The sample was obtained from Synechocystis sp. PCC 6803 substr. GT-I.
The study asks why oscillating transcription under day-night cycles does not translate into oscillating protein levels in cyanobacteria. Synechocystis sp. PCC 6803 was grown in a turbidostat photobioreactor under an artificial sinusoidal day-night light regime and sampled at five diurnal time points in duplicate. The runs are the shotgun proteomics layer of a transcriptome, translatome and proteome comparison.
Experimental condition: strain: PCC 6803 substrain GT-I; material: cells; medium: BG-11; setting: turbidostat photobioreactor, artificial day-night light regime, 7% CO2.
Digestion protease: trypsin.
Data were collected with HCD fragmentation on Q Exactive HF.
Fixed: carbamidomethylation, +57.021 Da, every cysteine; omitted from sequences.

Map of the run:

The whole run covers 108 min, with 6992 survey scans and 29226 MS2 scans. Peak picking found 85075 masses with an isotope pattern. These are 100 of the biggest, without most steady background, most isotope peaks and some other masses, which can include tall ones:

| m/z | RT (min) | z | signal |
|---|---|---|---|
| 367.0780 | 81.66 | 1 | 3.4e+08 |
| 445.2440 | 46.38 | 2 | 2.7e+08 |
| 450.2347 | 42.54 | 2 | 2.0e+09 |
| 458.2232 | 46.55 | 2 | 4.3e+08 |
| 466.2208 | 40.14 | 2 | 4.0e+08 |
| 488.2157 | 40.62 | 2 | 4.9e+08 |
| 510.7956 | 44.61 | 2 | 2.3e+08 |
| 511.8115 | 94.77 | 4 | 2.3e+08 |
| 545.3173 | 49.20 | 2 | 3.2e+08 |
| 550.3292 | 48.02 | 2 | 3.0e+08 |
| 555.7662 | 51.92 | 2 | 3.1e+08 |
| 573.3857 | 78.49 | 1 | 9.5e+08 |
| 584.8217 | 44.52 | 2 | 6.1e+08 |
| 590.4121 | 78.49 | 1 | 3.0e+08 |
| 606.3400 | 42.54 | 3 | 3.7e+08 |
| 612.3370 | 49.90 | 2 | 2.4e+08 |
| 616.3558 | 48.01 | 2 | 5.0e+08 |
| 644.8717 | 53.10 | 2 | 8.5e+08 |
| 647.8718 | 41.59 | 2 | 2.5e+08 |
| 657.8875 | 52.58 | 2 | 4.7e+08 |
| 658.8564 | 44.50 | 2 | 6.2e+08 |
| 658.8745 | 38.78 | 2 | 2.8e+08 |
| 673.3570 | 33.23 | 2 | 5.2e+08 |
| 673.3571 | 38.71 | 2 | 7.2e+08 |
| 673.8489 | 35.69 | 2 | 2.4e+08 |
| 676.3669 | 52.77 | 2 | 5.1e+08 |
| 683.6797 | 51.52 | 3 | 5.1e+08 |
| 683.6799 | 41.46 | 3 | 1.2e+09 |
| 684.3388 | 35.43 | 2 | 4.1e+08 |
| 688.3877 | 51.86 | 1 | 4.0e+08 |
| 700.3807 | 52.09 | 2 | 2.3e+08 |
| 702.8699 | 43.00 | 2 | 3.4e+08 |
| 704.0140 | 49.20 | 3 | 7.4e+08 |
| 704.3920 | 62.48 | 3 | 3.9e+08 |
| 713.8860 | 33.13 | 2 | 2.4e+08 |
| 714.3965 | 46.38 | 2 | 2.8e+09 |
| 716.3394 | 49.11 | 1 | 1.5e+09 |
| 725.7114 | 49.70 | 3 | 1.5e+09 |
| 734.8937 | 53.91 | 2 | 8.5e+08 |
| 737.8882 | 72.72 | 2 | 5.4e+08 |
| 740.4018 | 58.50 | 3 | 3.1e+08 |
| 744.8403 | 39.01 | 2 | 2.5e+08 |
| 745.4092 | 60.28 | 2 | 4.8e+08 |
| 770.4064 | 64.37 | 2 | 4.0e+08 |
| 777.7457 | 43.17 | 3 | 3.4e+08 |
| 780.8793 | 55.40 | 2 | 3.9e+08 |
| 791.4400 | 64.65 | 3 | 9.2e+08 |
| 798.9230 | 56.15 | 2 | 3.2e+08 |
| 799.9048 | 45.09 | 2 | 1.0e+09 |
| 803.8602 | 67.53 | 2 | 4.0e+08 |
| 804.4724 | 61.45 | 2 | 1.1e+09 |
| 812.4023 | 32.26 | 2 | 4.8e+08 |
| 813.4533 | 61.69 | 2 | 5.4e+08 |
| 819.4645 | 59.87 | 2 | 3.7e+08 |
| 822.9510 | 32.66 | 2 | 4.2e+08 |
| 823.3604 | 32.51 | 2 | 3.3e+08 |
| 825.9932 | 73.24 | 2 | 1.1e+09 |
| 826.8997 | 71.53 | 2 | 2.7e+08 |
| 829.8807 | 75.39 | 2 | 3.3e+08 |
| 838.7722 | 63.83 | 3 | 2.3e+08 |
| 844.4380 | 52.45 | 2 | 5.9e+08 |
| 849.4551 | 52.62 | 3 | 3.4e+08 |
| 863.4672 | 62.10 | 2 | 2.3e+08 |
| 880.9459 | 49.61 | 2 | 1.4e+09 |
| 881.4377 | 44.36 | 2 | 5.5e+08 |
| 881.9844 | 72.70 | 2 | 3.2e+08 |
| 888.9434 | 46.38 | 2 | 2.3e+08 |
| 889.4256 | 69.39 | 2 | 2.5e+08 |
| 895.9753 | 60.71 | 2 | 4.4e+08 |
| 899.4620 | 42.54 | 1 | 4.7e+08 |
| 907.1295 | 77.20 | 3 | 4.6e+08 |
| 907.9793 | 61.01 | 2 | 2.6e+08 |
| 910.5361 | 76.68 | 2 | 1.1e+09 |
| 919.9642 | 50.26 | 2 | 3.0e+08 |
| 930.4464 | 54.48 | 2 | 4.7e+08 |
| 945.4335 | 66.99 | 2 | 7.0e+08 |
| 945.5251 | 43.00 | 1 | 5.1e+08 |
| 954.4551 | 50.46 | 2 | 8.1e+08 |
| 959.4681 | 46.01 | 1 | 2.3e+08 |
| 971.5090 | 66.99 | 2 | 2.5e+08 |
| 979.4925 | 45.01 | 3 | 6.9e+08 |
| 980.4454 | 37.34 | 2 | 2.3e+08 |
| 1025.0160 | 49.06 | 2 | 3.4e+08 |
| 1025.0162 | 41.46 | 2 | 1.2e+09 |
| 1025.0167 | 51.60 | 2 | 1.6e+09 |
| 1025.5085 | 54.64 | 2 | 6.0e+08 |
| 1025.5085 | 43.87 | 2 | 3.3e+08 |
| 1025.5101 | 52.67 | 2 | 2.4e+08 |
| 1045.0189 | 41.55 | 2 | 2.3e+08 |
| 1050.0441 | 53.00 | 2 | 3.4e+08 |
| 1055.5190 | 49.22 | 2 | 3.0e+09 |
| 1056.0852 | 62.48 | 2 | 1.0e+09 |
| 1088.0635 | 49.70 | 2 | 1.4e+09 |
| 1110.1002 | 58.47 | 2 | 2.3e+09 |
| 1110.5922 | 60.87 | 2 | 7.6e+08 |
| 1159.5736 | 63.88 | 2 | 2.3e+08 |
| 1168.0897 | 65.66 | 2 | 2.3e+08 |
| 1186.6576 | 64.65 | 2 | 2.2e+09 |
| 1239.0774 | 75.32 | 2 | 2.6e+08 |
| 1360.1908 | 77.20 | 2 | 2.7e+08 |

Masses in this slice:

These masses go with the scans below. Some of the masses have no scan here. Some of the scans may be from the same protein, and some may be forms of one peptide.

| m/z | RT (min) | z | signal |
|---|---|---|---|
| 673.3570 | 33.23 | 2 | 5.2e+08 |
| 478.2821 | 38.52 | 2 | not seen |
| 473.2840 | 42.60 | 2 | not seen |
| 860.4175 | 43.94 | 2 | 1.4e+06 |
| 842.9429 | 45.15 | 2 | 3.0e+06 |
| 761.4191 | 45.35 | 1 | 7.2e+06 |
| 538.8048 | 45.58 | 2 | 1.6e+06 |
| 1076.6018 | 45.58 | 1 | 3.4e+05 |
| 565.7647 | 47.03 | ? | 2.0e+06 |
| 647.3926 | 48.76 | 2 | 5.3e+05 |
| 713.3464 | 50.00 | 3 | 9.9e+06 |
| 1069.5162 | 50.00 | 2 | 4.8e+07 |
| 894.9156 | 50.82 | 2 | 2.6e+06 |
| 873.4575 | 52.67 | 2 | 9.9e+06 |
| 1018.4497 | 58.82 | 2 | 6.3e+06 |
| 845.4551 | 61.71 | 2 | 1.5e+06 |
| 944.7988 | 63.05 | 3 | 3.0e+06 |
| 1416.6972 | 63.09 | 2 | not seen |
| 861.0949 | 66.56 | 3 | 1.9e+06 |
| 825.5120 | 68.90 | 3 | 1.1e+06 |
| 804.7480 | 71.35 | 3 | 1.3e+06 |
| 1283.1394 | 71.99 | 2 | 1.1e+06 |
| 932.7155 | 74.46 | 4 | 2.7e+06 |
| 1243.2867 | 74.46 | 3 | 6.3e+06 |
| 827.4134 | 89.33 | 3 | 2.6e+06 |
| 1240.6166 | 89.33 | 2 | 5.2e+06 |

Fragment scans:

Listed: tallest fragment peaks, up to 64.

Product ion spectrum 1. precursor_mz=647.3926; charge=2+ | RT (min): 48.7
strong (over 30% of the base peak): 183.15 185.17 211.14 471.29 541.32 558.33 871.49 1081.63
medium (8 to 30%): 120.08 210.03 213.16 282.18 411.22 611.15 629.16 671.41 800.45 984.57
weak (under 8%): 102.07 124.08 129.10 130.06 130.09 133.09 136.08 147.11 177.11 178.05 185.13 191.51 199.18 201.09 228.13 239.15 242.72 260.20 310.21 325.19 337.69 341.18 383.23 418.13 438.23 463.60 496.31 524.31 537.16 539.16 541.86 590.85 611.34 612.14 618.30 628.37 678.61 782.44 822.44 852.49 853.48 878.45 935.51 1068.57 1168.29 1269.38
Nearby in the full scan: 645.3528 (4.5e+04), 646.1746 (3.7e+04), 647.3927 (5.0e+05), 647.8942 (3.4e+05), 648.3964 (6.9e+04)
Rank 1: IVPLAEISPNLK
Probability: 99%
Fragment ions:
- 147.11: y1
- 260.20: y2
- 471.29: y4
- 558.33: y5
- 671.41: y6
- 800.45: y7
- 871.49: y8
- 984.57: y9
- 1081.63: y10
- 541.32: y10^2
- 590.85: y11^2
- 213.16: b2
- 310.21: b3
- 129.10: y1-H2O
- 130.09: y1-NH3
- 782.44: y7-H2O
- 853.48: y8-H2O
- 185.17: a2
- 183.15: PL-CO internal
- 185.13: LA internal
- 201.09: AE internal
- 211.14: PL internal
- 228.13: NL internal
- 282.18: PLA internal
- 325.19: PNL internal
- 411.22: PLAE internal
- 524.31: PLAEI internal
- 611.34: PLAEIS internal

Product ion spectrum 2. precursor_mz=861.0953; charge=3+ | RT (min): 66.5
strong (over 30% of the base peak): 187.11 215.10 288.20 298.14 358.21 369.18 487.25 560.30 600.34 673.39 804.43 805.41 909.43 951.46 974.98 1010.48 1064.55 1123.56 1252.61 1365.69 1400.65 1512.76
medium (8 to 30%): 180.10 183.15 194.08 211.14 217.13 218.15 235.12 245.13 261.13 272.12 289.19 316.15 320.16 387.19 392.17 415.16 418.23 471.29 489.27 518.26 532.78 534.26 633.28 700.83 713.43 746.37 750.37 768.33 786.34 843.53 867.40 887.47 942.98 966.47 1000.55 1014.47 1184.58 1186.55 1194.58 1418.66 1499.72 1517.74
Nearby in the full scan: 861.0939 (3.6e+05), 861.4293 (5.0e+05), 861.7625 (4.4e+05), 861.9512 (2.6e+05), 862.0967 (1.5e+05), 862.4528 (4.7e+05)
Rank 1: DVTAFVPHTYDATVLM(+15.99)MLAAEAAK
Probability: 98%
Fragment ions:
- 218.15: y2
- 289.19: y3
- 418.23: y4
- 489.27: y5
- 560.30: y6
- 673.39: y7
- 804.43: y8
- 951.46: y9
- 1064.55: y10
- 532.78: y10^2
- 974.98: y18^2
- 215.10: b2
- 316.15: b3
- 387.19: b4
- 534.26: b5
- 1418.66: b13
- 1517.74: b14
- 887.47: y9-CH4SO
- 1000.55: y10-CH4SO
- 942.98: y18-CH4SO^2
- 966.47: y18-NH3^2
- 298.14: b3-H2O
- 369.18: b4-H2O
- 1400.65: b13-H2O
- 700.83: b13-H2O^2
- 1499.72: b14-H2O
- 750.37: b14-H2O^2
- 187.11: a2
- 235.12: PH internal
- 261.13: LM(+15.99) internal
- 272.12: AAE internal
- 320.16: TAF internal
- 392.17: LM(+15.99)M internal

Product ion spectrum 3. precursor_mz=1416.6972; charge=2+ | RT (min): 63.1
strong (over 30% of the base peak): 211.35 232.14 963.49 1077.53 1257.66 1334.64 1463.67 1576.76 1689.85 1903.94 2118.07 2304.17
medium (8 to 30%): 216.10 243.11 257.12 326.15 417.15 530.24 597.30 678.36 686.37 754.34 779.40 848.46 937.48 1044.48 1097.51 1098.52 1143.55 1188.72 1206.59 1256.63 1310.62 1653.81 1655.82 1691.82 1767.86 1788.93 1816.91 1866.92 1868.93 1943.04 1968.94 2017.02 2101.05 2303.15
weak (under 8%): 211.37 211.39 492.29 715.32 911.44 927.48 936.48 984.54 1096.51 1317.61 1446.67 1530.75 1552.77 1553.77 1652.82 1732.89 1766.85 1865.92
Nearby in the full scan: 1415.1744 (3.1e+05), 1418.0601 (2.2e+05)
Rank 1: NAACLGQTLDVLIEQENPSTGEFIGR
Probability: 99%
Fragment ions:
- 232.14: y2
- 492.29: y4
- 678.36: y6
- 779.40: y7
- 963.49: y9
- 1077.53: y10
- 1334.64: y12
- 1463.67: y13
- 1576.76: y14
- 1689.85: y15
- 1903.94: y17
- 2017.02: y18
- 2118.07: y19
- 2303.15: y21
- 257.12: b3
- 417.15: b4
- 530.24: b5
- 715.32: b7
- 1044.48: b10
- 1143.55: b11
- 1256.63: b12
- 1317.61: y12-NH3
- 2101.05: y19-NH3
- 911.44: b9-H2O
- 2304.17: y21 isotope

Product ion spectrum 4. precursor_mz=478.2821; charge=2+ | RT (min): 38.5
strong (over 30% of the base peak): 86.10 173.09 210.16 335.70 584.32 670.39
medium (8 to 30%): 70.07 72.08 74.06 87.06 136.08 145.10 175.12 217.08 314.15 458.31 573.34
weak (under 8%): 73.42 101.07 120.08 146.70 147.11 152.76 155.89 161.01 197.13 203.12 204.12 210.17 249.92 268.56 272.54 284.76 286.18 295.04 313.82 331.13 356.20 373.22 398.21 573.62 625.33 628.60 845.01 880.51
Rank 1: TALPDAVLR
Probability: 99%
Fragment ions:
- 175.12: y1
- 458.31: y4
- 573.34: y5
- 670.39: y6
- 335.70: y6^2
- 173.09: b2
- 286.18: b3
- 74.06: a1
- 145.10: a2
- 70.07: imm P
- 72.08: imm V
- 86.10: imm L/I

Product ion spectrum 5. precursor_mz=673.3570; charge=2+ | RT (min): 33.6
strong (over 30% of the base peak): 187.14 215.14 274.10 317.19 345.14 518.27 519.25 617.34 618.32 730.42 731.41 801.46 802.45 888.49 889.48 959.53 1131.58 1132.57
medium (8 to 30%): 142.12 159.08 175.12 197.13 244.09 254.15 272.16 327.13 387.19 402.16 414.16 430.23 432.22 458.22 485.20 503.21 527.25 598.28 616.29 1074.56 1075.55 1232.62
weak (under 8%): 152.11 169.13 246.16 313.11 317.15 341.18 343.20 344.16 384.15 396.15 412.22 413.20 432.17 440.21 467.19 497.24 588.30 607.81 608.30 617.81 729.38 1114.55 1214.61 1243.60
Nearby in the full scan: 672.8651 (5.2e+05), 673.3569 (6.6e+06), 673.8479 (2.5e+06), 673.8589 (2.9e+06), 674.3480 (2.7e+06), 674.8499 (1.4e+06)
Rank 1: GTDLQNDKVSLR
Probability: 40%
Fragment ions:
- 175.12: y1
- 959.53: y8
- 159.08: b2
- 274.10: b3
- 387.19: b4
- 497.24: b5-H2O

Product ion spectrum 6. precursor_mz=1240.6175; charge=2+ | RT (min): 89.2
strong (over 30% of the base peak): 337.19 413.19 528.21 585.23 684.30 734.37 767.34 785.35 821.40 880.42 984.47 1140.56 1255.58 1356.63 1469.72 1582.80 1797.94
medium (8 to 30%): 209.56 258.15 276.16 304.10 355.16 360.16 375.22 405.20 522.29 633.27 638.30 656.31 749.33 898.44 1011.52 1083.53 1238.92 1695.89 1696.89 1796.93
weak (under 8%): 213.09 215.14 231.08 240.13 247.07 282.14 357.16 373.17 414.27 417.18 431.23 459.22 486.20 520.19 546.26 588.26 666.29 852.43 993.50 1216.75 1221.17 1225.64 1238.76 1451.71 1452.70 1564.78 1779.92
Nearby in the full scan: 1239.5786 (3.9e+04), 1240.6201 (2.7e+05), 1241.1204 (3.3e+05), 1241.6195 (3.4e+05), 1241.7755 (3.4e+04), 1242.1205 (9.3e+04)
Rank 1: (-17.03)-QGLMDGVTLLLTDGVYSPDFVEK
Probability: 99%
Fragment ions:
- 276.16: y2
- 375.22: y3
- 522.29: y4
- 734.37: y6
- 821.40: y7
- 984.47: y8
- 1083.53: y9
- 1140.56: y10
- 1255.58: y11
- 1356.63: y12
- 1469.72: y13
- 1582.80: y14
- 1695.89: y15
- 1796.93: y16
- 282.14: b3
- 413.19: b4
- 528.21: b5
- 585.23: b6
- 684.30: b7
- 785.35: b8
- 898.44: b9
- 1011.52: b10
- 1225.64: b12
- 258.15: y2-H2O
- 1451.71: y13-H2O
- 1452.70: y13-NH3
- 1564.78: y14-H2O
- 1779.92: y16-NH3
- 666.29: b7-H2O
- 767.34: b8-H2O
- 880.42: b9-H2O
- 993.50: b10-H2O
- 656.31: a7
- 213.09: PD internal
- 215.14: TL internal
- 247.07: MD internal
- 304.10: MDG internal
- 360.16: LMD internal
- 373.17: DGVT internal
- 417.18: GLMD internal
- 459.22: PDFV internal
- 588.26: PDFVE internal
- 1696.89: y15 isotope
- 1797.94: y16 isotope

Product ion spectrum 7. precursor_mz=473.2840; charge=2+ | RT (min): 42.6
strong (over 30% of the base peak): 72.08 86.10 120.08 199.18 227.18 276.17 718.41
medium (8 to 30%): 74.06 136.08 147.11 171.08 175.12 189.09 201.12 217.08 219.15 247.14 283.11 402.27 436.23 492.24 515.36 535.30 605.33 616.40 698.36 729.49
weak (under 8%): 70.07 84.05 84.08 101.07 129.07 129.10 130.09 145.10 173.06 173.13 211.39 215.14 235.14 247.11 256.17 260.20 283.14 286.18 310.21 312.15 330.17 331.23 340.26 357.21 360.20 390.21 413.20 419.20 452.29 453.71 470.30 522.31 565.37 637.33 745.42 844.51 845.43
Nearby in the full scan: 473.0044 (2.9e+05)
Rank 1: TDLTLAALK
Probability: 99%
Fragment ions:
- 147.11: y1
- 260.20: y2
- 331.23: y3
- 402.27: y4
- 515.36: y5
- 616.40: y6
- 729.49: y7
- 844.51: y8
- 217.08: b2
- 330.17: b3
- 129.10: y1-H2O
- 130.09: y1-NH3
- 312.15: b3-H2O
- 413.20: b4-H2O
- 74.06: a1
- 189.09: a2
- 256.17: LAA internal
- 286.18: TLA internal
- 357.21: TLAA internal
- 84.08: imm K-NH3
- 86.10: imm L/I
Likely interfering peptide: LILLTDTR (2+), giving y1 175.12, b2 227.18, y2 276.17, b3 340.26, y4 492.24, y5 605.33, y6 718.41

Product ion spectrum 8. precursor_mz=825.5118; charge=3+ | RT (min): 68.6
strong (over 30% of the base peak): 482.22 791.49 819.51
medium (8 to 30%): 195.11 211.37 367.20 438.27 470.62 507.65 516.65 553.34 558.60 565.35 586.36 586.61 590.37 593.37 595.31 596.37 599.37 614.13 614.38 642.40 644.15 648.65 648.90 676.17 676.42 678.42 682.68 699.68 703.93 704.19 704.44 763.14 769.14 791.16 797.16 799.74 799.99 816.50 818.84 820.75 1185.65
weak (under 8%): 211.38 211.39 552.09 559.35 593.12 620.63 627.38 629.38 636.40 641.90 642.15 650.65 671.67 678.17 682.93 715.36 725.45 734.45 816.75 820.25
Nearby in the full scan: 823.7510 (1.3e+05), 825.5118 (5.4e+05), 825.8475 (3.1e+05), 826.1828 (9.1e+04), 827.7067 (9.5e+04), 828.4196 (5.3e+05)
Rank 1: unidentified

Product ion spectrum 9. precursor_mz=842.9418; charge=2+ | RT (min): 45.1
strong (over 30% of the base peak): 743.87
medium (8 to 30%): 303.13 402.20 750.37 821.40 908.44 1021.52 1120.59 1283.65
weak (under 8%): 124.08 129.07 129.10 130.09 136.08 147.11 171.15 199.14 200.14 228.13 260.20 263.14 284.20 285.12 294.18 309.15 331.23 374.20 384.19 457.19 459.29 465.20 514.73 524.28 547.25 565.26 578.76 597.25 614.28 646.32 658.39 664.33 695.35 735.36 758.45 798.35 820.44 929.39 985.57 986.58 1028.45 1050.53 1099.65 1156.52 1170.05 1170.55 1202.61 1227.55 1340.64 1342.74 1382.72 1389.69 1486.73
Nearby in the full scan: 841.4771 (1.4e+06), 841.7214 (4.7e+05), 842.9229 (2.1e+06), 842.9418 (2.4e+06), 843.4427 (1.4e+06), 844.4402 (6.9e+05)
Rank 1: VVPPNQTEMMVQALK
Probability: 99%
Fragment ions:
- 147.11: y1
- 260.20: y2
- 331.23: y3
- 459.29: y4
- 820.44: y7
- 1050.53: y9
- 1389.69: y12
- 695.35: y12^2
- 1486.73: y13
- 743.87: y13^2
- 199.14: b2
- 129.10: y1-H2O
- 130.09: y1-NH3
- 735.36: y13-NH3^2
- 171.15: a2
- 294.18: VPP internal
- 309.15: PPN internal

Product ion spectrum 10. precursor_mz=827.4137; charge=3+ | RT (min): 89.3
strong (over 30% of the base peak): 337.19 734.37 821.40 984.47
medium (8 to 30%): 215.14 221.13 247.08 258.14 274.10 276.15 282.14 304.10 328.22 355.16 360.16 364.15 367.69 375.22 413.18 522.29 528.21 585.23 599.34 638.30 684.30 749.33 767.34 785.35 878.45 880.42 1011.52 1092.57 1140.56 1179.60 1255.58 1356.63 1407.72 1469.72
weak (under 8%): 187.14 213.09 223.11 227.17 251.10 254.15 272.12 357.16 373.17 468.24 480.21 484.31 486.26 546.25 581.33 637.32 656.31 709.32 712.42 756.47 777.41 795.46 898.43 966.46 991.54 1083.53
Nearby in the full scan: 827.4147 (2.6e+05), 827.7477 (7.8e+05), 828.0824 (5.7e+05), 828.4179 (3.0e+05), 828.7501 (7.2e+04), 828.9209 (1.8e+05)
The same neutral mass as scan 6, at another charge and at about the same time. Recurring here: scan 6's y6, y7, y8, y9, y10, y11, y12 and y13.
Rank 1: (-17.03)-QGLMDGVTLLLTDGVYSPDFVEK
Probability: 99%
Fragment ions:
- 276.15: y2
- 375.22: y3
- 522.29: y4
- 637.32: y5
- 734.37: y6
- 367.69: y6^2
- 821.40: y7
- 984.47: y8
- 1083.53: y9
- 1140.56: y10
- 1255.58: y11
- 1356.63: y12
- 1469.72: y13
- 282.14: b3
- 413.18: b4
- 528.21: b5
- 585.23: b6
- 684.30: b7
- 785.35: b8
- 898.43: b9
- 1011.52: b10
- 258.14: y2-H2O
- 966.46: y8-H2O
- 767.34: b8-H2O
- 880.42: b9-H2O
- 254.15: a3
- 656.31: a7
- 187.14: TL-CO internal
- 213.09: PD internal
- 215.14: TL internal
- 223.11: YS-CO internal
- 227.17: LL internal
- 247.08: MD internal
- 251.10: YS internal
- 272.12: DGV internal
- 274.10: TDG internal
- 304.10: MDG internal
- 328.22: TLL internal
- 360.16: LMD internal
- 373.17: DGVT internal

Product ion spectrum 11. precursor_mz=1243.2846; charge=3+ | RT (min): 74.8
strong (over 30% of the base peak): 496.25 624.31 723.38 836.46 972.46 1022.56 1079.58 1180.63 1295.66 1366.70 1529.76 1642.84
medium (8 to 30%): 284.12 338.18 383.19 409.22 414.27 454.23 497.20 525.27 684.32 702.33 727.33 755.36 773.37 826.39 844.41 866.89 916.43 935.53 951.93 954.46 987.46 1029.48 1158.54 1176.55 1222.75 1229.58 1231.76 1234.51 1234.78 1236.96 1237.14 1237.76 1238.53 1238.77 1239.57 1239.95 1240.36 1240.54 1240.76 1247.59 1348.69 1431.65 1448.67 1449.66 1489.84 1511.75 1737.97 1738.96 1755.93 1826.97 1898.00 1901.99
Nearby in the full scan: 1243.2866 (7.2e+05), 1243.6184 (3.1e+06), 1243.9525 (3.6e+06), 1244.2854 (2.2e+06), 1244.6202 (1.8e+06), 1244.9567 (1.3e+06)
Rank 1: AATLDTEAAQGFANSPDAVAAILYADTGSVLVQSAYR
Probability: 99%
Fragment ions:
- 338.18: y2
- 409.22: y3
- 496.25: y4
- 624.31: y5
- 723.38: y6
- 836.46: y7
- 935.53: y8
- 1022.56: y9
- 1079.58: y10
- 1180.63: y11
- 1295.66: y12
- 1366.70: y13
- 1529.76: y14
- 1642.84: y15
- 1755.93: y16
- 1826.97: y17
- 1898.00: y18
- 702.33: b7
- 773.37: b8
- 844.41: b9
- 972.46: b10
- 1029.48: b11
- 1176.55: b12
- 1247.59: b13
- 1448.67: b15
- 1348.69: y13-H2O
- 1511.75: y14-H2O
- 454.23: b5-H2O
- 684.32: b7-H2O
- 755.36: b8-H2O
- 826.39: b9-H2O
- 954.46: b10-H2O
- 1158.54: b12-H2O
- 1229.58: b13-H2O
- 1431.65: b15-NH3
- 284.12: PDA internal
- 383.19: PDAV internal
- 525.27: PDAVAA internal

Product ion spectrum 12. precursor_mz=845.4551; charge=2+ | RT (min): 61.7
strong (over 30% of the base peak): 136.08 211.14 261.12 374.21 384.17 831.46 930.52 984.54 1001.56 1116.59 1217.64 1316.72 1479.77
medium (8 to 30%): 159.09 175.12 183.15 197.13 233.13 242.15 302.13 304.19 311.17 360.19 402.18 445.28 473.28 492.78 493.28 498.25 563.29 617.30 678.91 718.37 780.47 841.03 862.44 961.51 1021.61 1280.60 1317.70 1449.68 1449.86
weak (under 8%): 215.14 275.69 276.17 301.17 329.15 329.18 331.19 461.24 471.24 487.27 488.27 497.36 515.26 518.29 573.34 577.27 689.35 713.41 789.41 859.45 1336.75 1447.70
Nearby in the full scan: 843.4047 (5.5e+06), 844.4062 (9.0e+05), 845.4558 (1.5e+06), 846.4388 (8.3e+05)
Rank 1: LPYVTDAVIAELETR
Probability: 99%
Fragment ions:
- 175.12: y1
- 276.17: y2
- 518.29: y4
- 718.37: y6
- 831.46: y7
- 930.52: y8
- 1001.56: y9
- 1116.59: y10
- 1217.64: y11
- 1316.72: y12
- 1479.77: y13
- 211.14: b2
- 374.21: b3
- 473.28: b4
- 689.35: b6
- 859.45: b8
- 984.54: y9-NH3
- 492.78: y9-NH3^2
- 183.15: a2
- 445.28: a4
- 233.13: PY-CO internal
- 261.12: PY internal
- 360.19: PYV internal
- 461.24: PYVT internal
- 136.08: imm Y
- 493.28: y9-NH3^2 isotope

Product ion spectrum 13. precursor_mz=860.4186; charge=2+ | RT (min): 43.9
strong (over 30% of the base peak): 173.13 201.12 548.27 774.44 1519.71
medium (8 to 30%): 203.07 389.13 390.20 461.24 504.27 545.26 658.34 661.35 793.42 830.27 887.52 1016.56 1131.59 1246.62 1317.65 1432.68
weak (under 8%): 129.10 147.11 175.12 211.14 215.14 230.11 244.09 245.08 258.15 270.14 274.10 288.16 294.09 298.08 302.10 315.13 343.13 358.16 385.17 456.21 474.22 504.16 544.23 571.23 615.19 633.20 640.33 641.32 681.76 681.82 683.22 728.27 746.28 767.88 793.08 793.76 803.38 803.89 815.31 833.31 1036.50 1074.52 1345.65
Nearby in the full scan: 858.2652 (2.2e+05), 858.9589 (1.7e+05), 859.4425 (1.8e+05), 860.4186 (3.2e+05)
Rank 1: SISDADDEILLSANEK
Probability: 99%
Fragment ions:
- 147.11: y1
- 390.20: y3
- 461.24: y4
- 548.27: y5
- 661.35: y6
- 774.44: y7
- 887.52: y8
- 1016.56: y9
- 1131.59: y10
- 1246.62: y11
- 1317.65: y12
- 1432.68: y13
- 1519.71: y14
- 201.12: b2
- 288.16: b3
- 474.22: b5
- 833.31: b8
- 129.10: y1-H2O
- 258.15: y2-H2O
- 270.14: b3-H2O
- 385.17: b4-H2O
- 456.21: b5-H2O
- 571.23: b6-H2O
- 815.31: b8-H2O
- 173.13: a2
- 203.07: SD internal
- 244.09: NE internal
- 245.08: DE internal
- 274.10: SDA internal
- 302.10: DAD internal
- 315.13: ANE internal
- 358.16: DEI internal
- 389.13: SDAD internal

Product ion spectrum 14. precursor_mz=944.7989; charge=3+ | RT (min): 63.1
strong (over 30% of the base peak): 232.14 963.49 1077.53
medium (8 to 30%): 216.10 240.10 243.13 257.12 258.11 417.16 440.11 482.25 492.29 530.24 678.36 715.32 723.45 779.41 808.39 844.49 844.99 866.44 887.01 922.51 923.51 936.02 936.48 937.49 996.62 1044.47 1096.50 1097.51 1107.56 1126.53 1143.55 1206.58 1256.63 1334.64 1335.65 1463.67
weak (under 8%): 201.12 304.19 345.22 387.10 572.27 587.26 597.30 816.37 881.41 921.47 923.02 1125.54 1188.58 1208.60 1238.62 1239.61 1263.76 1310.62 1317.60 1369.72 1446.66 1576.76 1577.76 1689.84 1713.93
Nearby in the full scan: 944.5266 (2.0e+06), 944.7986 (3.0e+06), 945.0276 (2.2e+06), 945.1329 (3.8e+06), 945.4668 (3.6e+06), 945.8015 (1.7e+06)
The same neutral mass as scan 3, in a different charge state and at about the same time. Recurring here: scan 3's y6, y7, y9, y10, y12, y13, y14 and y15.
Rank 1: NAACLGQTLDVLIEQENPSTGEFIGR
Probability: 99%
Fragment ions:
- 232.14: y2
- 345.22: y3
- 492.29: y4
- 678.36: y6
- 779.41: y7
- 866.44: y8
- 963.49: y9
- 482.25: y9^2
- 1077.53: y10
- 1206.58: y11
- 1334.64: y12
- 1463.67: y13
- 1576.76: y14
- 1689.84: y15
- 257.12: b3
- 417.16: b4
- 530.24: b5
- 587.26: b6
- 715.32: b7
- 816.37: b8
- 1044.47: b10
- 1143.55: b11
- 1256.63: b12
- 1369.72: b13
- 1317.60: y12-NH3
- 1446.66: y13-NH3
- 240.10: b3-NH3
- 1125.54: b11-H2O
- 1126.53: b11-NH3
- 1238.62: b12-H2O
- 1239.61: b12-NH3
- 243.13: IE internal
- 258.11: EQ internal
- 1335.65: y12 isotope

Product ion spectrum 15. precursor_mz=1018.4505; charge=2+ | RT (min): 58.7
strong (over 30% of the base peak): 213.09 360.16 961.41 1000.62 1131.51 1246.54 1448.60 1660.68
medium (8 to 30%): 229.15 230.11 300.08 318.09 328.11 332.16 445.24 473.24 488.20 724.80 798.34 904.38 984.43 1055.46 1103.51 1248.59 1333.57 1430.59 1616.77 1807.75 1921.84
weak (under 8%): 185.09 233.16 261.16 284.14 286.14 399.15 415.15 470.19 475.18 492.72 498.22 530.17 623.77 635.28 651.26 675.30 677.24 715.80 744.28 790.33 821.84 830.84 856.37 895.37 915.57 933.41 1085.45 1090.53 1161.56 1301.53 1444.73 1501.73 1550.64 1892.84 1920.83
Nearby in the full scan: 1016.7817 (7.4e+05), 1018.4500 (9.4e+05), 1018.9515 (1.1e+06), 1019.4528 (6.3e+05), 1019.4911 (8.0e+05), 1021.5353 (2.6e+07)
Rank 1: FTDRDYYGLDSDPDFLP
Probability: 99%
Fragment ions:
- 229.15: y2
- 635.28: b5
- 798.34: b6
- 961.41: b7
- 1131.51: b9
- 1246.54: b10
- 623.77: b10^2
- 1333.57: b11
- 1448.60: b12
- 724.80: b12^2
- 1660.68: b14
- 830.84: b14^2
- 1807.75: b15
- 904.38: b15^2
- 1920.83: b16
- 473.24: y4-H2O
- 1430.59: b12-H2O
- 715.80: b12-H2O^2
- 821.84: b14-H2O^2
- 895.37: b15-H2O^2
- 933.41: a7
- 1103.51: a9
- 1892.84: a16
- 185.09: DP-CO internal
- 213.09: DP internal
- 233.16: FL-CO internal
- 261.16: FL internal
- 286.14: GLD internal
- 300.08: DSD-H2O internal
- 318.09: DSD internal
- 328.11: DPD internal
- 360.16: PDF internal
- 415.15: DSDP internal
- 475.18: DPDF internal
- 1921.84: b16 isotope

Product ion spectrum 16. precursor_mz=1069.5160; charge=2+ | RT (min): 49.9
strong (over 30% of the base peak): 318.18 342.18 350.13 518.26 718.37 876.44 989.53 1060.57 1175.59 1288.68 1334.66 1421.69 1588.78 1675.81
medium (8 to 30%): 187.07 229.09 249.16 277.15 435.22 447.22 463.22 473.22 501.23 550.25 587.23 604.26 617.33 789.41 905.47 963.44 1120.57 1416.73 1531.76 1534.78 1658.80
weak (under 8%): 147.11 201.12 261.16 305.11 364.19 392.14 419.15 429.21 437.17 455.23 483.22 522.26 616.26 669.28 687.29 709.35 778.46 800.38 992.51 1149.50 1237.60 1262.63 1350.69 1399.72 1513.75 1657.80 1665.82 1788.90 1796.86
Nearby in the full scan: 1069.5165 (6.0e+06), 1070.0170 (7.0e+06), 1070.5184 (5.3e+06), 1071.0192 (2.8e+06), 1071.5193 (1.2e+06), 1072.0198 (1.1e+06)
Rank 1: NNIMMISPGSTSPVFTDQAK
Probability: 99%
Fragment ions:
- 147.11: y1
- 709.35: y6
- 905.47: y8
- 992.51: y9
- 1237.60: y12
- 1334.66: y13
- 1421.69: y14
- 1534.78: y15
- 1665.82: y16
- 1796.86: y17
- 229.09: b2
- 342.18: b3
- 473.22: b4
- 604.26: b5
- 201.12: y2-NH3
- 587.23: b5-NH3
- 463.22: VFTD internal

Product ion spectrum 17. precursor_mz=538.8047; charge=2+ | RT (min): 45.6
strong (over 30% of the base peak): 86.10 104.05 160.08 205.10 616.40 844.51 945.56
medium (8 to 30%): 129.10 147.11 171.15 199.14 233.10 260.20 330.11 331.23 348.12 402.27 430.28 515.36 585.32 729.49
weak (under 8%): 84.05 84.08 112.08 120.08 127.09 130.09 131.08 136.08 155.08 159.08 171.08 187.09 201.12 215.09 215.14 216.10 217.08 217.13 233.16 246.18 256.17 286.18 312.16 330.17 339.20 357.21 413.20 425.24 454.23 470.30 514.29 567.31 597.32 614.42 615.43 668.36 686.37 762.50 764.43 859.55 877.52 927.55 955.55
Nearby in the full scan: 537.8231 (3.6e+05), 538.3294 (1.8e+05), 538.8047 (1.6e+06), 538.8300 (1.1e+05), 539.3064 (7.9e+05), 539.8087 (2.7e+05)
Compared with scan 7, the neutral mass is about 131.04 Da heavier. The peaks in common include that scan's y1, y2, y3, y4, y5, y6, y7 and y8. Shifted by that mass: scan 7's b2 to 348.12 (b3 here).
Rank 1: MTDLTLAALK
Probability: 99%
Fragment ions:
- 147.11: y1
- 260.20: y2
- 331.23: y3
- 402.27: y4
- 515.36: y5
- 616.40: y6
- 729.49: y7
- 844.51: y8
- 945.56: y9
- 233.10: b2
- 348.12: b3
- 129.10: y1-H2O
- 130.09: y1-NH3
- 927.55: y9-H2O
- 215.09: b2-H2O
- 330.11: b3-H2O
- 205.10: a2
- 215.14: LT internal
- 217.08: TD internal
- 256.17: LAA internal
- 286.18: TLA internal
- 312.16: TDL-H2O internal
- 330.17: TDL internal
- 357.21: TLAA internal
- 84.08: imm K-NH3
- 86.10: imm L/I
- 104.05: imm M

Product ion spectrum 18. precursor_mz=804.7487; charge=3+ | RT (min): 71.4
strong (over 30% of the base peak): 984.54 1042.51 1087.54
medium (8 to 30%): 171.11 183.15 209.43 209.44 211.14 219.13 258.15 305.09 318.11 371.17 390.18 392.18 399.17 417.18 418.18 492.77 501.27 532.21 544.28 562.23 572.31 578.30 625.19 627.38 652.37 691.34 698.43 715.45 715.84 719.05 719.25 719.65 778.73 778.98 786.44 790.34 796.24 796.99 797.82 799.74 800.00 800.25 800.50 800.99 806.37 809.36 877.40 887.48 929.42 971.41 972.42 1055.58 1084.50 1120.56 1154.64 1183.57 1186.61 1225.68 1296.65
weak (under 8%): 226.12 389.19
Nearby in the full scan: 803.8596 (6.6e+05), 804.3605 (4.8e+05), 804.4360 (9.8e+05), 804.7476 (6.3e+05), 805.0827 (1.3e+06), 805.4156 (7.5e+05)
Rank 1: AATDEEIAQILAVPLADWQETK
Probability: 90%
Fragment ions:
- 691.34: y5
- 806.37: y6
- 877.40: y7
- 1087.54: y9
- 544.28: y9^2
- 1186.61: y10
- 929.42: b9
- 1042.51: b10
- 226.12: b3-H2O

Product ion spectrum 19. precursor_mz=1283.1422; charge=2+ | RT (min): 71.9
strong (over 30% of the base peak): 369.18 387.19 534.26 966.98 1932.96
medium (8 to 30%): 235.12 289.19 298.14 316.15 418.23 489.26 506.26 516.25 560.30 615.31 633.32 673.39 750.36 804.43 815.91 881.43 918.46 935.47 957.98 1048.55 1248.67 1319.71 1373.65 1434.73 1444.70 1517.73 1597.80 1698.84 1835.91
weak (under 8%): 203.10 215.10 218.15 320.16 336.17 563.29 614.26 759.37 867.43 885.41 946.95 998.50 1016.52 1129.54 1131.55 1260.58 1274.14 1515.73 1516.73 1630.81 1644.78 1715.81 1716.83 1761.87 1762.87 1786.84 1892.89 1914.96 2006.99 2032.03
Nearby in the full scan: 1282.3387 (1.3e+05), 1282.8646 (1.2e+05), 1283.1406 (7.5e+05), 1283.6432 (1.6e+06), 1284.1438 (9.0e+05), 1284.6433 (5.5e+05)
Compared with scan 2, the neutral mass is about 15.99 Da lighter. The peaks in common include that scan's b14, y2, y3, y4, y5, y6, y7 and y8. Shifted by that mass, divided by the ion's charge: that scan's y9 to 935.47, y10 to 1048.55, y18^2 to 966.98.
Rank 1: DVTAFVPHTYDATVLMMLAAEAAK
Probability: 99%
Fragment ions:
- 218.15: y2
- 289.19: y3
- 418.23: y4
- 489.26: y5
- 560.30: y6
- 673.39: y7
- 804.43: y8
- 935.47: y9
- 1048.55: y10
- 1248.67: y12
- 1319.71: y13
- 1434.73: y14
- 1597.80: y15
- 1698.84: y16
- 1835.91: y17
- 918.46: y17^2
- 1932.96: y18
- 966.98: y18^2
- 2032.03: y19
- 1016.52: y19^2
- 215.10: b2
- 316.15: b3
- 387.19: b4
- 534.26: b5
- 633.32: b6
- 1131.55: b10
- 1517.73: b14
- 759.37: b14^2
- 1630.81: b15
- 815.91: b15^2
- 881.43: b16^2
- 1892.89: b17
- 946.95: b17^2
- 1914.96: y18-H2O
- 957.98: y18-H2O^2
- 298.14: b3-H2O
- 369.18: b4-H2O
- 516.25: b5-H2O
- 615.31: b6-H2O
- 750.36: b14-H2O^2
- 506.26: a5
- 1274.14: parent-H2O^2
- 235.12: PH internal
- 320.16: TAF internal
- 336.17: PHT internal
- 614.26: PHTYD internal

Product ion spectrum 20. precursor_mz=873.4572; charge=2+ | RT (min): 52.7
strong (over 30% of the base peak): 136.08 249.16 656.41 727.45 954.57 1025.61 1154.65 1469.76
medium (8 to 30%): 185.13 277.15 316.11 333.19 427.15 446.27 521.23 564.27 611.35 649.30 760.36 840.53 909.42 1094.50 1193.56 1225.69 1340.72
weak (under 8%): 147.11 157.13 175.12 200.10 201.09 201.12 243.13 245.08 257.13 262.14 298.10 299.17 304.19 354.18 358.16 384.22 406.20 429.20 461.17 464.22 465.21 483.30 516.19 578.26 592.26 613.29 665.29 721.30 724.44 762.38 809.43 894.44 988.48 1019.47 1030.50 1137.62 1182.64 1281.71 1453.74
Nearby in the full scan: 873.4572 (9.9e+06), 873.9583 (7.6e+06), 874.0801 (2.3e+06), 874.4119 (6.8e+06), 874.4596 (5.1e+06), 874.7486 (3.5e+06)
Rank 1: YIEDAEANLAPILGTR
Probability: 99%
Fragment ions:
- 175.12: y1
- 333.19: y3
- 446.27: y4
- 656.41: y6
- 727.45: y7
- 840.53: y8
- 954.57: y9
- 1025.61: y10
- 1154.65: y11
- 1225.69: y12
- 1340.72: y13
- 1469.76: y14
- 277.15: b2
- 406.20: b3
- 521.23: b4
- 592.26: b5
- 721.30: b6
- 1019.47: b9
- 1137.62: y11-NH3
- 249.16: a2
- 564.27: a5
- 157.13: LA-CO internal
- 185.13: LA internal
- 201.09: AE internal
- 243.13: IE internal
- 245.08: ED internal
- 298.10: EDA-H2O internal
- 299.17: ANL internal
- 316.11: EDA internal
- 358.16: IED internal
- 429.20: IEDA internal
- 136.08: imm Y

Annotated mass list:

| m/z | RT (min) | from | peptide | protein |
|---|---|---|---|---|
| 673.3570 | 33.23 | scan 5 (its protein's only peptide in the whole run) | GTDLQNDKVSLR (only a guess) | Type I restriction-modification system S subunit (Q6ZE86), if the peptide is right (rests on one peptide) |
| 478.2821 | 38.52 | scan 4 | TALPDAVLR | rimO |
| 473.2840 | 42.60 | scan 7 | TDLTLAALK | pyrE |
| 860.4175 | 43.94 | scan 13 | SISDADDEILLSANEK | bicA |
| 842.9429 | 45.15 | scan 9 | VVPPNQTEMMVQALK | Slr0825 protein (Q55413) |
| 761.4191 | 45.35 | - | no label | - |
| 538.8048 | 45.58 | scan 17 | MTDLTLAALK | pyrE |
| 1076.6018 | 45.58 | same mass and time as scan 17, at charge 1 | MTDLTLAALK | pyrE |
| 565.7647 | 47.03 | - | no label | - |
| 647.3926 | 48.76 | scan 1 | IVPLAEISPNLK | mrcA |
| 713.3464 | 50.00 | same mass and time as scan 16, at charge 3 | NNIMMISPGSTSPVFTDQAK | natB |
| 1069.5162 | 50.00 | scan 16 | NNIMMISPGSTSPVFTDQAK | natB |
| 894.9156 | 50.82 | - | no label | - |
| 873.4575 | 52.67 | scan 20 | YIEDAEANLAPILGTR | Slr0912 protein (Q55376) |
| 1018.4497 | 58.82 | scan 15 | FTDRDYYGLDSDPDFLP | Slr0912 protein (Q55376) |
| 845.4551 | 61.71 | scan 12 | LPYVTDAVIAELETR | mrcA |
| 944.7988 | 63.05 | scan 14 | NAACLGQTLDVLIEQENPSTGEFIGR | rimO |
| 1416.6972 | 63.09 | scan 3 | NAACLGQTLDVLIEQENPSTGEFIGR | rimO |
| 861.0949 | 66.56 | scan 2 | DVTAFVPHTYDATVLM(+15.99)MLAAEAAK | natB |
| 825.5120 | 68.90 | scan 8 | no label | - |
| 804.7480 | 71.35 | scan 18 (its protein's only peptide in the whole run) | AATDEEIAQILAVPLADWQETK | rpoF (rests on one peptide) |
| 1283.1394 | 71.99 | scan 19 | DVTAFVPHTYDATVLMMLAAEAAK | natB |
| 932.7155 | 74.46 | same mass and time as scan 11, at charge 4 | AATLDTEAAQGFANSPDAVAAILYADTGSVLVQSAYR | natB |
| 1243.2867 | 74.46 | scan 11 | AATLDTEAAQGFANSPDAVAAILYADTGSVLVQSAYR | natB |
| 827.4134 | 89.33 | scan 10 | (-17.03)-QGLMDGVTLLLTDGVYSPDFVEK | natB |
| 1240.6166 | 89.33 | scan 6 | (-17.03)-QGLMDGVTLLLTDGVYSPDFVEK | natB |

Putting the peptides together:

- Scans 1 and 12: 2 peptides of Penicillin-binding protein 1B (mrcA, P74216). These scans cover residues 95-106 and 290-304 of its 650 residues.
- Scans 2, 6, 10, 11, 16 and 19: 4 peptides of Periplasmic binding protein of ABC transporter for natural amino acids (natB, Q55387). These scans cover residues 155-174, 249-308 and 349-372 of its 454 residues.
- Scans 3, 4 and 14: 2 peptides of Ribosomal protein uS12 methylthiotransferase RimO (rimO, Q55803). These scans cover residues 289-297 and 371-396 of its 443 residues.
- Scans 7 and 17: 2 peptides of Orotate phosphoribosyltransferase (pyrE, Q55574). These scans cover residues 1-10 of its 198 residues.
- Scans 15 and 20: 2 peptides of Slr0912 protein (slr0912, Q55376). These scans cover residues 84-99 and 242-258 of its 258 residues.